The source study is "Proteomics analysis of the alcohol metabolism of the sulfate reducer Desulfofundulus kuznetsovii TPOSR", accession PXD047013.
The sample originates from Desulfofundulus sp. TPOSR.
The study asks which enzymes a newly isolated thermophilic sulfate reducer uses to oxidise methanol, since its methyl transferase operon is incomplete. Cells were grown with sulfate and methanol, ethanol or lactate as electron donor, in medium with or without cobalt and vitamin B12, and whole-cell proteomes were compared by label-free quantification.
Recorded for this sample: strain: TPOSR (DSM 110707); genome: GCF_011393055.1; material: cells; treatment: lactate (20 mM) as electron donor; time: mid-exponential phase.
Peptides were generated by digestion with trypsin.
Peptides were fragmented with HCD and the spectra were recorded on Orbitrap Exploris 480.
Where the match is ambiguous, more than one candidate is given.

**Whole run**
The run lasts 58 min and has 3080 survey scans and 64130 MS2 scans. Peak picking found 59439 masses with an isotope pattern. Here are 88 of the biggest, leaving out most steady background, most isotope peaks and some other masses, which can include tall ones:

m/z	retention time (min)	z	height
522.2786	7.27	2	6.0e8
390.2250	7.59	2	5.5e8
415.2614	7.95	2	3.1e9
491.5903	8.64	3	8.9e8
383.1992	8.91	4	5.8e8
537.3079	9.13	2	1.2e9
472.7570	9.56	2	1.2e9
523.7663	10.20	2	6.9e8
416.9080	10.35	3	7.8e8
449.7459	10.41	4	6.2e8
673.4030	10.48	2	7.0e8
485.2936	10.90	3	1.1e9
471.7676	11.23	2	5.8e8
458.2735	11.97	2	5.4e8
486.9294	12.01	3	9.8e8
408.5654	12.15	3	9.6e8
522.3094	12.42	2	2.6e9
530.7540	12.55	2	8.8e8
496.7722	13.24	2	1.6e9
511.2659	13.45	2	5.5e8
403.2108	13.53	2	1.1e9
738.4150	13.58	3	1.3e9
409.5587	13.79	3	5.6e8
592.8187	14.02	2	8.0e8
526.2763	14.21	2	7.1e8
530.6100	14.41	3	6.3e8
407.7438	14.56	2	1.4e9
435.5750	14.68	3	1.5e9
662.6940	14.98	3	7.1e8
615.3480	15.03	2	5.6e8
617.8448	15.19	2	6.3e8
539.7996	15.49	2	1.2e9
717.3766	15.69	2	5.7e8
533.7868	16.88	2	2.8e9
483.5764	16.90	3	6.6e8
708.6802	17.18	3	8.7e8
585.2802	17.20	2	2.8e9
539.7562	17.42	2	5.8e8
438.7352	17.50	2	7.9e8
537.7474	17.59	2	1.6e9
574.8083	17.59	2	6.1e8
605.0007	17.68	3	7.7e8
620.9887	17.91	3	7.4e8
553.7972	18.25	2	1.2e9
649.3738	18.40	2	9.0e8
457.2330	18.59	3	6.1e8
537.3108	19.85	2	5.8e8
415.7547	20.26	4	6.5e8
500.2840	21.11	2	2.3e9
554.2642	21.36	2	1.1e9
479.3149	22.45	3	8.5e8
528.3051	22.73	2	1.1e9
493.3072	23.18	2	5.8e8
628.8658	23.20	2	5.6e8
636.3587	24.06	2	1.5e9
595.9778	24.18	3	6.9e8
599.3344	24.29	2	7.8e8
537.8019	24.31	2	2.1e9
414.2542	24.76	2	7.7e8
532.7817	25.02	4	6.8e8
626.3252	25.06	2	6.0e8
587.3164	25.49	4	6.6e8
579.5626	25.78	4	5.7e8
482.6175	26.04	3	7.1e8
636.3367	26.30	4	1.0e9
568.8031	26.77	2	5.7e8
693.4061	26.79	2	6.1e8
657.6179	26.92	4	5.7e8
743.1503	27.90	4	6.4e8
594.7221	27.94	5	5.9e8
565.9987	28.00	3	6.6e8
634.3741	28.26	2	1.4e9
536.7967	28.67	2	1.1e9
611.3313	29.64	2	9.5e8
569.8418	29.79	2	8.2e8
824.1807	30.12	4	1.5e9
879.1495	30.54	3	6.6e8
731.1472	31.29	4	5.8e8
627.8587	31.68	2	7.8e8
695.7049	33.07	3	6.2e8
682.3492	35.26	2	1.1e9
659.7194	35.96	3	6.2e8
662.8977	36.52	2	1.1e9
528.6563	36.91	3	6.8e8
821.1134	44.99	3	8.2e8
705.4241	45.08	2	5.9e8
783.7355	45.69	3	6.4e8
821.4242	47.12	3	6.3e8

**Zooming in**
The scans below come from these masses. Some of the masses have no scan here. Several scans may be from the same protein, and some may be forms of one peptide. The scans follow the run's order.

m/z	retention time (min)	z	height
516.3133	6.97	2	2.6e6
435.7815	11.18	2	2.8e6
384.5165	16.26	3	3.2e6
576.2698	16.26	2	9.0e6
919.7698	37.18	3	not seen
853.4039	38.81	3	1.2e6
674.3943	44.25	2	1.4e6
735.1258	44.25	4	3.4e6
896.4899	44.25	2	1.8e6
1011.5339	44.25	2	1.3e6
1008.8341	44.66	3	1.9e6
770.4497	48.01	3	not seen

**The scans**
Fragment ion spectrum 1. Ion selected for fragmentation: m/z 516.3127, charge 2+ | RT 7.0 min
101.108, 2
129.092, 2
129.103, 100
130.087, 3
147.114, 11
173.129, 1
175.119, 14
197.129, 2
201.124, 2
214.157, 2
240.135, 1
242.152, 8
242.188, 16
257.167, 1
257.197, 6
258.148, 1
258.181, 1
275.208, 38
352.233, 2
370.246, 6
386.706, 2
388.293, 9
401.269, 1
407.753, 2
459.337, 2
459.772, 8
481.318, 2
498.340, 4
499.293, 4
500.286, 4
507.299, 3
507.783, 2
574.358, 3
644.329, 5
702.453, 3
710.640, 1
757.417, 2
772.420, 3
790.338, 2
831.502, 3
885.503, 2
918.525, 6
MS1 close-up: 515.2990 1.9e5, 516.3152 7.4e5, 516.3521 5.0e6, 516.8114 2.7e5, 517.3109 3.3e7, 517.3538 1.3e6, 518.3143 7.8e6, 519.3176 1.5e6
Interpretation: unknown

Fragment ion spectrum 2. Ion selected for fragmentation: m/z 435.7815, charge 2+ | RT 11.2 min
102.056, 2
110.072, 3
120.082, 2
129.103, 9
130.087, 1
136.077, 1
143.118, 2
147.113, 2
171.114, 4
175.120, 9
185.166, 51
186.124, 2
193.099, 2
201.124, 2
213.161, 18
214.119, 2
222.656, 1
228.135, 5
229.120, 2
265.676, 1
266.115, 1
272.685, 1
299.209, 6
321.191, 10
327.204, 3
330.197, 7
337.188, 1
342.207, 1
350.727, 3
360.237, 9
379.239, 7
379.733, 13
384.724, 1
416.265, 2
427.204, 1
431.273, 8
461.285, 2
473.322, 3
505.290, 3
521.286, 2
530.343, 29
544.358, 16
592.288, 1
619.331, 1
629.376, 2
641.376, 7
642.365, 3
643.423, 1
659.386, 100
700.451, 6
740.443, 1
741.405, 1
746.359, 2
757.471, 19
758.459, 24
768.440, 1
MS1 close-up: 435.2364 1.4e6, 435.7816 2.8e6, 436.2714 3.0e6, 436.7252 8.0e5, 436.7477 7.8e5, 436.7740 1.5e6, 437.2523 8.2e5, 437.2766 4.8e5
Interpretation: IGGVLAGRK [high, 99%]
Source protein: a variant or close relative of 2-oxoglutarate ferredoxin oxidoreductase subunit alpha (SAMN02745219_02100, A0A1M6HUB1, Desulfofundulus thermosubterraneus)
Ion assignments: y1-18 (129.10), y1-17 (130.09), a2 (143.12), y1 (147.11), b2 (171.11), int. GGV (214.12), b3 (228.14), y5^2 (272.69), a4 (299.21), b4 (327.20), y7^2 (350.73), y3 (360.24), y8^2 (379.24), y4 (431.27), y5 (544.36), y6 (643.42), y7 (700.45), y8-17 (740.44), y8 (757.47)

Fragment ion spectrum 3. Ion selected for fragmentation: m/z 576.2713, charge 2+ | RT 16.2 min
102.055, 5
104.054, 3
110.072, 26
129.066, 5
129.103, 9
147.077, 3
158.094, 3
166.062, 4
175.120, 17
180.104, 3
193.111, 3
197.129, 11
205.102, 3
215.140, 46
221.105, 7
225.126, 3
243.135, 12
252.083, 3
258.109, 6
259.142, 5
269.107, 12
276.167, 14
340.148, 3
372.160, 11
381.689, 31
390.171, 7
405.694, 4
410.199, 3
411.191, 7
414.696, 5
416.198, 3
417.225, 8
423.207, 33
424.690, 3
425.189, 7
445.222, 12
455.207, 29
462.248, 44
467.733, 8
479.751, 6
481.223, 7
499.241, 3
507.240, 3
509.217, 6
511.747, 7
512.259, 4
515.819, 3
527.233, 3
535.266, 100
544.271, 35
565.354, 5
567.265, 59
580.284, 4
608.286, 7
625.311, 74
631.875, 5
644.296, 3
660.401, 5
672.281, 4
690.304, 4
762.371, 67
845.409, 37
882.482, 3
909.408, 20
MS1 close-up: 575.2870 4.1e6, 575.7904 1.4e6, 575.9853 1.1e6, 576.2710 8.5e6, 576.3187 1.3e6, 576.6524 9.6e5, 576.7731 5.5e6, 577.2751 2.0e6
Interpretation: EIM(+15.99)HYWTR [high, 99%]
Source protein: 2-oxoglutarate ferredoxin oxidoreductase subunit alpha (SAMN02745219_02100, A0A1M6HUB1, Desulfofundulus thermosubterraneus)
Ion assignments: a1 (102.06), imm. M (104.05), imm. H (110.07), y1-17 (158.09), y1 (175.12), a2 (215.14), b2-18 (225.13), b2 (243.14), y2-17 (259.14), y2 (276.17), b3-18 (372.16), y5^2 (381.69), b3 (390.17), y6-64^2 (423.21), y3-17 (445.22), y6^2 (455.21), y3 (462.25), y7-64^2 (479.75), b4-18 (509.22), y7^2 (511.75), b4 (527.23), precursor-64^2 (544.27), precursor-18^2 (567.27), y4-17 (608.29), y4 (625.31), b5-18 (672.28), y5 (762.37), y6-64 (845.41), y6 (909.41)

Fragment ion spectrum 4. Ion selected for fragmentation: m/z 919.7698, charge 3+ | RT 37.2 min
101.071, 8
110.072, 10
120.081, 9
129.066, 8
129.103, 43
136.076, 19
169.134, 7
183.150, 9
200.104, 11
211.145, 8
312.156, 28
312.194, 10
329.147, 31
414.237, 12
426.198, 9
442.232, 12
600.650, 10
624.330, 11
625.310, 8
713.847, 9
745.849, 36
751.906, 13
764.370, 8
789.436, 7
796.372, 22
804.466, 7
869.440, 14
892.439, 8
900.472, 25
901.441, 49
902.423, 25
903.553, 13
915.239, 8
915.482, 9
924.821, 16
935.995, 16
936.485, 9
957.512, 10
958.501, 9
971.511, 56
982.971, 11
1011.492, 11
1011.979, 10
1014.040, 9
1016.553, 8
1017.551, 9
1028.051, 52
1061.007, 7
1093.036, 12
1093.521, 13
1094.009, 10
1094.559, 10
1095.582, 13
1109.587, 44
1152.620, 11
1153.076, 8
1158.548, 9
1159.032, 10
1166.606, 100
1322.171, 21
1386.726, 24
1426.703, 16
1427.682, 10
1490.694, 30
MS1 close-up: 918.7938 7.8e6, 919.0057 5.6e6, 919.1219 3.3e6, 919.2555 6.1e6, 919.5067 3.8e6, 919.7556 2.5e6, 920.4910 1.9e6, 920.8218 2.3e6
Interpretation: AGAEIMYGYPITPQNEIM(+15.99)HYWTR [fairly high, 85%]
Source protein: 2-oxoglutarate ferredoxin oxidoreductase subunit alpha (SAMN02745219_02100, A0A1M6HUB1, Desulfofundulus thermosubterraneus)
Ion assignments: a2 (101.07), imm. H (110.07), b2 (129.07), imm. Y (136.08), b3 (200.10), int. PIT (312.19), b4 (329.15), a5 (414.24), b5 (442.23), y4 (625.31), y11-64^2 (713.85), y11^2 (745.85), y12-64^2 (764.37), y12^2 (796.37), y14-64^2 (869.44), y14-18^2 (892.44), y14^2 (901.44), y15^2 (982.97), y16^2 (1011.49), y18^2 (1158.55), y11 (1490.69)

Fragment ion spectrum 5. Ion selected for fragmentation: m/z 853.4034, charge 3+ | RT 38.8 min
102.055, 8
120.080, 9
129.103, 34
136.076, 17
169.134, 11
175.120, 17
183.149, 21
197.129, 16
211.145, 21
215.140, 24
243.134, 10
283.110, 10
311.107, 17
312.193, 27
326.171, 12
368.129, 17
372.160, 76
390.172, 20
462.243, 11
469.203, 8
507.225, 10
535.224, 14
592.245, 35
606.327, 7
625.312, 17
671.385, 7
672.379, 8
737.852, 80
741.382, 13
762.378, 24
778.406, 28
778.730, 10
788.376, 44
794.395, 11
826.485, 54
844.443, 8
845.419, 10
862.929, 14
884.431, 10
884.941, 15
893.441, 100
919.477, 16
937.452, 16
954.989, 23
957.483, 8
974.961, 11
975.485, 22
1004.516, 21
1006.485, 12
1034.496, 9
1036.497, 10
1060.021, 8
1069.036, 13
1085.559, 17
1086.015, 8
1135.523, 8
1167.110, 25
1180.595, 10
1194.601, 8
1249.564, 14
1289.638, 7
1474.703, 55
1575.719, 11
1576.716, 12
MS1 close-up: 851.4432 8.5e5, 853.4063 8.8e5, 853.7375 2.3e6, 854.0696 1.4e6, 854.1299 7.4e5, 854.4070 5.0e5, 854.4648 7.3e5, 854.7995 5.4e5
Relative to scan 3, the neutral mass is about 1406.66 Da heavier. The peaks in common include that scan's b2, b3, y1, y3, y4 and y5.
Interpretation: EIM(+15.99)YGYPITPQNEIMHYWTR [high, 99%]
Source protein: 2-oxoglutarate ferredoxin oxidoreductase subunit alpha (SAMN02745219_02100, A0A1M6HUB1, Desulfofundulus thermosubterraneus)
Ion assignments: a1 (102.06), imm. Y (136.08), y1 (175.12), int. PI-28 (183.15), int. PI (211.15), a2 (215.14), b2 (243.13), int. M(+15.99)Y-28 (283.11), int. M(+15.99)Y (311.11), int. PIT (312.19), b3-64 (326.17), int. M(+15.99)YG (368.13), b3-18 (372.16), b3 (390.17), y3 (462.24), int. PQNE (469.20), b4-18 (535.22), b5-18 (592.25), y4 (625.31), y11^2 (737.85), y5 (762.38), y12^2 (788.38), y14-18^2 (884.43), y14-17^2 (884.94), y14^2 (893.44), y15^2 (974.96), y7 (1006.49), y8 (1135.52), y9 (1249.56), y11 (1474.70), y12 (1575.72), y12 iso1 (1576.72)

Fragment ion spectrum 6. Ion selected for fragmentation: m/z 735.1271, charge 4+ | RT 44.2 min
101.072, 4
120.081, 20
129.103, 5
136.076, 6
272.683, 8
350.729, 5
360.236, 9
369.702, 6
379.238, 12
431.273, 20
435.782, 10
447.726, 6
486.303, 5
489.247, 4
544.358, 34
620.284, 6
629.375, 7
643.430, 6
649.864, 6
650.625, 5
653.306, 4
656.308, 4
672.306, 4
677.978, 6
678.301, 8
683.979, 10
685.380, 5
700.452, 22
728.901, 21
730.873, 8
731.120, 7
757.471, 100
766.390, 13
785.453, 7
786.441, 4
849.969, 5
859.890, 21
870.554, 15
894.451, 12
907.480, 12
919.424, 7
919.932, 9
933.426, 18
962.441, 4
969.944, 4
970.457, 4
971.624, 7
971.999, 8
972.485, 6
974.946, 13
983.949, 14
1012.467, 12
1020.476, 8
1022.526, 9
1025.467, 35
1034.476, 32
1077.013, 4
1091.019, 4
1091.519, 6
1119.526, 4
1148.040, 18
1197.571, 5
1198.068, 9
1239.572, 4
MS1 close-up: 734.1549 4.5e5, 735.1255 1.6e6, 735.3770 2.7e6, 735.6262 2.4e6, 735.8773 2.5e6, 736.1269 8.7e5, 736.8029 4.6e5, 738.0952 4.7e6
Interpretation: FGREFLQTEDELSAGFTTIGGVLAGRK + a potassium ion in place of a proton (+37.956 Da) (site open) [low, 40%]
Source protein: a variant or close relative of 2-oxoglutarate ferredoxin oxidoreductase subunit alpha (SAMN02745219_02100, A0A1M6HUB1, Desulfofundulus thermosubterraneus), if the peptide is right
Ion assignments: imm. Q (101.07), imm. F (120.08), y1-18 (129.10), y5^2 (272.68), y7^2 (350.73), y3 (360.24), y8^2 (379.24), y4 (431.27), y9^2 (435.78), y10^2 (486.30), y5 (544.36), y6 (643.43), y7 (700.45), precursor-17^4 (730.87), precursor-17^4 iso1 (731.12), y8 (757.47), b15^2 (859.89), y9 (870.55), b16^2 (933.43), y10 (971.62), b17-18^2 (974.95), b17^2 (983.95), b18-18^2 (1025.47), b18^2 (1034.48), b19^2 (1091.02), b19^2 iso1 (1091.52), b20^2 (1119.53), b21^2 (1148.04), b22^2 (1197.57), b22^2 iso1 (1198.07)

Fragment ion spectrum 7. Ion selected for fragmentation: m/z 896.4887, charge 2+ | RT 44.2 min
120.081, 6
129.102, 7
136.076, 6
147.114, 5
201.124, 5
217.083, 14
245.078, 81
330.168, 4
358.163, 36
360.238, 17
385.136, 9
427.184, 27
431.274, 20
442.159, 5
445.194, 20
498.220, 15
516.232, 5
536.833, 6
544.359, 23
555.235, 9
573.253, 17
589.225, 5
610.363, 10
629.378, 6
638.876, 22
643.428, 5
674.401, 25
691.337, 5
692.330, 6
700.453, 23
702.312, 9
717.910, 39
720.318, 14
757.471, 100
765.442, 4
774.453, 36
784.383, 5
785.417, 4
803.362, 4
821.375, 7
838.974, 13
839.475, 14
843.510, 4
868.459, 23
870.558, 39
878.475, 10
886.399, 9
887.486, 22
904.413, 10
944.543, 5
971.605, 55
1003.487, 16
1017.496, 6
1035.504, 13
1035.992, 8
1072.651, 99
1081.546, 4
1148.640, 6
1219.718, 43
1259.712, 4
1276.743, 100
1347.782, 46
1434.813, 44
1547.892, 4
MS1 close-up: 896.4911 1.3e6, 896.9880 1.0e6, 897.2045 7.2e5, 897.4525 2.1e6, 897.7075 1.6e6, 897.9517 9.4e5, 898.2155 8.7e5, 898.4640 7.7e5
Compared with scan 2, the neutral mass is about 921.41 Da heavier. Shared peaks include scan 2's y1, y3, y4, y5, y6, y7 and y8.
Interpretation: DELSAGFTTIGGVLAGRK [high, 99%]
Source protein: a variant or close relative of 2-oxoglutarate ferredoxin oxidoreductase subunit alpha (SAMN02745219_02100, A0A1M6HUB1, Desulfofundulus thermosubterraneus)
Ion assignments: imm. F (120.08), y1-18 (129.10), y1 (147.11), int. LS (201.12), a2 (217.08), b2 (245.08), a3 (330.17), b3 (358.16), y3 (360.24), b4-18 (427.18), y4 (431.27), b4 (445.19), b5-18 (498.22), b5 (516.23), y11^2 (536.83), y5 (544.36), b6 (573.25), y12^2 (610.36), y13^2 (638.88), y6 (643.43), a7 (692.33), y7 (700.45), b7-18 (702.31), y15^2 (717.91), b7 (720.32), y8 (757.47), y16-18^2 (765.44), y16^2 (774.45), b8-18 (803.36), b8 (821.38), y17^2 (838.97), y17^2 iso1 (839.48), y9 (870.56), precursor-18^2 (887.49), b9-18 (904.41), y10 (971.61), b10-18 (1017.50), b10 (1035.50), y11 (1072.65), y12 (1219.72), y13-17 (1259.71), y13 (1276.74), y14 (1347.78), y15 (1434.81), y16 (1547.89)

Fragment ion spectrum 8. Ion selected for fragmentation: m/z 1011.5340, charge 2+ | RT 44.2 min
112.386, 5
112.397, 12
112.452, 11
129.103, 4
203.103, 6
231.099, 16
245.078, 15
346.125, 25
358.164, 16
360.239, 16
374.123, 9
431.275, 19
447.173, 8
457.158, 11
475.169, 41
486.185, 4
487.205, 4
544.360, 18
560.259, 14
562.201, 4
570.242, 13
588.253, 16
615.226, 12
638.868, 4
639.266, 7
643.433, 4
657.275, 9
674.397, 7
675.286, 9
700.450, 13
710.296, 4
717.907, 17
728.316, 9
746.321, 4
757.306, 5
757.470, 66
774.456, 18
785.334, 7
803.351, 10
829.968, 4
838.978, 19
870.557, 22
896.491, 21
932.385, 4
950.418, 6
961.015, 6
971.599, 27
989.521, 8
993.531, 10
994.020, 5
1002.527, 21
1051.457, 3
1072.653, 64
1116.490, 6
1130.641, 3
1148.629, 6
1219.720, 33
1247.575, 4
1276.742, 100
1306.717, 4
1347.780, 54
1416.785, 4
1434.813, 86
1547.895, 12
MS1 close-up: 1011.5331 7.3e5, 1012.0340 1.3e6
Relative to scan 7, this peptide measures about 230.09 Da heavier. The two peak together, so the shorter may have broken off the longer in the ion source. The peaks in common include scan 7's y13, y13^2, y14, y15, y15^2, y16, y16^2 and y17^2. Shifted by that mass: scan 7's b2 to 475.17 (b4 here), b3 to 588.25 (b5 here), b4 to 675.29 (b6 here), b5 to 746.32 (b7 here), b6 to 803.35 (b8 here).
Interpretation: TEDELSAGFTTIGGVLAGRK [high, 99%]
Source protein: a variant or close relative of 2-oxoglutarate ferredoxin oxidoreductase subunit alpha (SAMN02745219_02100, A0A1M6HUB1, Desulfofundulus thermosubterraneus)
Ion assignments: y1-18 (129.10), a2 (203.10), b2 (231.10), int. ED (245.08), b3 (346.13), int. DEL (358.16), y3 (360.24), int. EDE (374.12), y4 (431.28), a4 (447.17), b4-18 (457.16), b4 (475.17), int. EDEL (487.21), y5 (544.36), a5 (560.26), b5-18 (570.24), b5 (588.25), y13^2 (638.87), y6 (643.43), b6-18 (657.28), y14^2 (674.40), b6 (675.29), y7 (700.45), y15^2 (717.91), b7-18 (728.32), b7 (746.32), y8 (757.47), y16^2 (774.46), b8-18 (785.33), b8 (803.35), y17-18^2 (829.97), y17^2 (838.98), y9 (870.56), y18^2 (896.49), b9 (950.42), y19^2 (961.02), y10 (971.60), precursor-18^2 (1002.53), b10 (1051.46), y11 (1072.65), y12 (1219.72), b12-18 (1247.58), y13 (1276.74), y14 (1347.78), y15-18 (1416.79), y15 (1434.81), y16 (1547.90)

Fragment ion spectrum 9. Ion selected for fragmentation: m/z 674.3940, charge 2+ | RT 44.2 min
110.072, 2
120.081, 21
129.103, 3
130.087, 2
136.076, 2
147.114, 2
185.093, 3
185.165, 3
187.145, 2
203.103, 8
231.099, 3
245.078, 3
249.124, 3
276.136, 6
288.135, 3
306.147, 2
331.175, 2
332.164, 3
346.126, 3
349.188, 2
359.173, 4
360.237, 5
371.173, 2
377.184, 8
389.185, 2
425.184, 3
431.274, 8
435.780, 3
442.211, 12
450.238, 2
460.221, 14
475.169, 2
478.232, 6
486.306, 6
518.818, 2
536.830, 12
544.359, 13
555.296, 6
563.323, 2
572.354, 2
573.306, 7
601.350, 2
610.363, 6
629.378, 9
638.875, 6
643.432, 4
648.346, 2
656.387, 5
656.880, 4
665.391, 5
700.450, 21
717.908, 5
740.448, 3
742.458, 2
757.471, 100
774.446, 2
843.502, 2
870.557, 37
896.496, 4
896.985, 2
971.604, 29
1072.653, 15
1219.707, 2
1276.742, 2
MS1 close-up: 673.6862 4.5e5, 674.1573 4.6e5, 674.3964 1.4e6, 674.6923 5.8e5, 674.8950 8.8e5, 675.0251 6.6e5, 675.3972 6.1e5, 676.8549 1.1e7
Compared with scan 7, this peptide measures about 444.19 Da lighter. The two peak together, so the shorter may have broken off the longer in the ion source. Recurring here: scan 7's y8, y9, y10, y11, y11^2, y12^2, y13 and y13^2. Moved by the same mass: that scan's b7 to 276.14 (b3 here), b8 to 377.18 (b4 here).
Interpretation: AGFTTIGGVLAGRK [high, 99%]
Source protein: a variant or close relative of 2-oxoglutarate ferredoxin oxidoreductase subunit alpha (SAMN02745219_02100, A0A1M6HUB1, Desulfofundulus thermosubterraneus)
Ion assignments: imm. F (120.08), y1-18 (129.10), y1-17 (130.09), y1 (147.11), int. TT-18 (185.09), int. TT (203.10), int. FT (249.12), b3 (276.14), int. GFT-18 (288.14), int. GFT (306.15), a4 (349.19), b4-18 (359.17), y3 (360.24), b4 (377.18), y4 (431.27), y9^2 (435.78), a5 (450.24), b5-18 (460.22), b5 (478.23), y10^2 (486.31), y11^2 (536.83), y5 (544.36), b6-18 (573.31), y12^2 (610.36), y13^2 (638.88), y6 (643.43), precursor-18^2 (665.39), y7 (700.45), y8-17 (740.45), y8 (757.47), y9 (870.56), y10 (971.60), y11 (1072.65), y13 (1276.74)

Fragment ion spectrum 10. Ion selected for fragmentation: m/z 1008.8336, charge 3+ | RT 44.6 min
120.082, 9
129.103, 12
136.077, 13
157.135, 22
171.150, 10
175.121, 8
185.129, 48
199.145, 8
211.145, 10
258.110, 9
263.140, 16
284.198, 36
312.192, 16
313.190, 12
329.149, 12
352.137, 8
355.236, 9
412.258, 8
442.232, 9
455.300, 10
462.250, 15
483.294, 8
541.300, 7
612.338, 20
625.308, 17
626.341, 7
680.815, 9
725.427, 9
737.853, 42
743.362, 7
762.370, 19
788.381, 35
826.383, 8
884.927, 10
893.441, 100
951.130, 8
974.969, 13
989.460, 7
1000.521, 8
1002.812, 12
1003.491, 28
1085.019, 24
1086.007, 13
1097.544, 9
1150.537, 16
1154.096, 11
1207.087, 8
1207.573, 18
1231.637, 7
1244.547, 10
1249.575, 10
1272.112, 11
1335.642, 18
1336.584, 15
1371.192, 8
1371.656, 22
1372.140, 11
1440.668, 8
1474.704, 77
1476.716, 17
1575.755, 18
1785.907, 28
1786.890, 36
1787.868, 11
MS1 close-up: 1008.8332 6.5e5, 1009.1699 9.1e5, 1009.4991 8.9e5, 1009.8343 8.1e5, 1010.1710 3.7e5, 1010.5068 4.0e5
Compared with scan 5, this peptide measures about 466.29 Da heavier. Shared peaks include that scan's y4, y5, y9, y11, y11^2, y12^2, y14^2 and y15^2.
Interpretation: ALVAGAEIMYGYPITPQNEIMHYWTR [high, 99%]
Source protein: 2-oxoglutarate ferredoxin oxidoreductase subunit alpha (SAMN02745219_02100, A0A1M6HUB1, Desulfofundulus thermosubterraneus)
Ion assignments: imm. Y (136.08), a2 (157.14), y1 (175.12), b2 (185.13), int. PI (211.15), int. GAE (258.11), b3 (284.20), int. PIT (312.19), int. AGAE (329.15), int. MYG (352.14), b4 (355.24), b5 (412.26), a6 (455.30), y3 (462.25), b6 (483.29), b7 (612.34), y4 (625.31), y10-17^2 (680.82), b8 (725.43), y11^2 (737.85), y5 (762.37), y12^2 (788.38), y14-17^2 (884.93), y14^2 (893.44), y15^2 (974.97), y7-17 (989.46), precursor-18^3 (1002.81), y16^2 (1003.49), y17^2 (1085.02), y18^2 (1150.54), y19^2 (1207.09), y9 (1249.58), y22^2 (1335.64), y11 (1474.70), y12 (1575.76), y14 (1785.91)

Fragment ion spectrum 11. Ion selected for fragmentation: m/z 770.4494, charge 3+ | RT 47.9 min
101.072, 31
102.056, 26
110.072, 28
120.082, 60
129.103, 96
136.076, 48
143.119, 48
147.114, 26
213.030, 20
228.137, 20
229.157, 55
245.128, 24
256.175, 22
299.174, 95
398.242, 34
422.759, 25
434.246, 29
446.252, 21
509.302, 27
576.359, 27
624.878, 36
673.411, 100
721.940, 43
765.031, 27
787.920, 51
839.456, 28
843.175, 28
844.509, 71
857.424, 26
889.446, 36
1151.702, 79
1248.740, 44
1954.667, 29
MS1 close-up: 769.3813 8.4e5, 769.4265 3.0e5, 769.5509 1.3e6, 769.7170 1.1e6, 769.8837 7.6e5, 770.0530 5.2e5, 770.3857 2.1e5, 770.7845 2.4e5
Interpretation: GIQVQPFPPPPPPIPAVFLAAR [fairly high, 90%]
Source protein: a variant or close relative of AAA family ATPase (GFC01_00425, A0A6N7IMD9, Desulfofundulus thermobenzoicus)
Ion assignments: imm. Q (101.07), imm. F (120.08), a2 (143.12), int. QV (228.14), int. PF (245.13), b3 (299.17), b4 (398.24), y8^2 (422.76), y11^2 (576.36), y12^2 (624.88), y13^2 (673.41), y14^2 (721.94), y8 (844.51), y11 (1151.70), y12 (1248.74)

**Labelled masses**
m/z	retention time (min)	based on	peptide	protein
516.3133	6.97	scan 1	unknown	-
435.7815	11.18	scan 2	IGGVLAGRK	a variant or close relative of 2-oxoglutarate ferredoxin oxidoreductase subunit alpha (A0A1M6HUB1)
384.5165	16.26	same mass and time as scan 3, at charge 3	EIM(+15.99)HYWTR	2-oxoglutarate ferredoxin oxidoreductase subunit alpha (A0A1M6HUB1)
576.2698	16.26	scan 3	EIM(+15.99)HYWTR	2-oxoglutarate ferredoxin oxidoreductase subunit alpha (A0A1M6HUB1)
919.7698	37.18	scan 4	AGAEIMYGYPITPQNEIM(+15.99)HYWTR	2-oxoglutarate ferredoxin oxidoreductase subunit alpha (A0A1M6HUB1)
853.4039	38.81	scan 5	EIM(+15.99)YGYPITPQNEIMHYWTR	2-oxoglutarate ferredoxin oxidoreductase subunit alpha (A0A1M6HUB1)
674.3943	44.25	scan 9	AGFTTIGGVLAGRK	a variant or close relative of 2-oxoglutarate ferredoxin oxidoreductase subunit alpha (A0A1M6HUB1)
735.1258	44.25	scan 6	FGREFLQTEDELSAGFTTIGGVLAGRK with a potassium ion in place of a proton (+37.956 Da) (unlocalised) (only a guess)	a variant or close relative of 2-oxoglutarate ferredoxin oxidoreductase subunit alpha (A0A1M6HUB1), if the peptide is right
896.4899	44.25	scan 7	DELSAGFTTIGGVLAGRK	a variant or close relative of 2-oxoglutarate ferredoxin oxidoreductase subunit alpha (A0A1M6HUB1)
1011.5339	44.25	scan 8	TEDELSAGFTTIGGVLAGRK	a variant or close relative of 2-oxoglutarate ferredoxin oxidoreductase subunit alpha (A0A1M6HUB1)
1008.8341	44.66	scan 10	ALVAGAEIMYGYPITPQNEIMHYWTR	2-oxoglutarate ferredoxin oxidoreductase subunit alpha (A0A1M6HUB1)
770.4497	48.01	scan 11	GIQVQPFPPPPPPIPAVFLAAR	a variant or close relative of AAA family ATPase (A0A6N7IMD9)

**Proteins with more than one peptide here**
- Scans 2, 3, 4, 5, 7, 8, 9 and 10: 8 peptides of 2-oxoglutarate ferredoxin oxidoreductase subunit alpha (SAMN02745219_02100, A0A1M6HUB1, Desulfofundulus thermosubterraneus) or of its close relatives. Scan 6 may belong here too.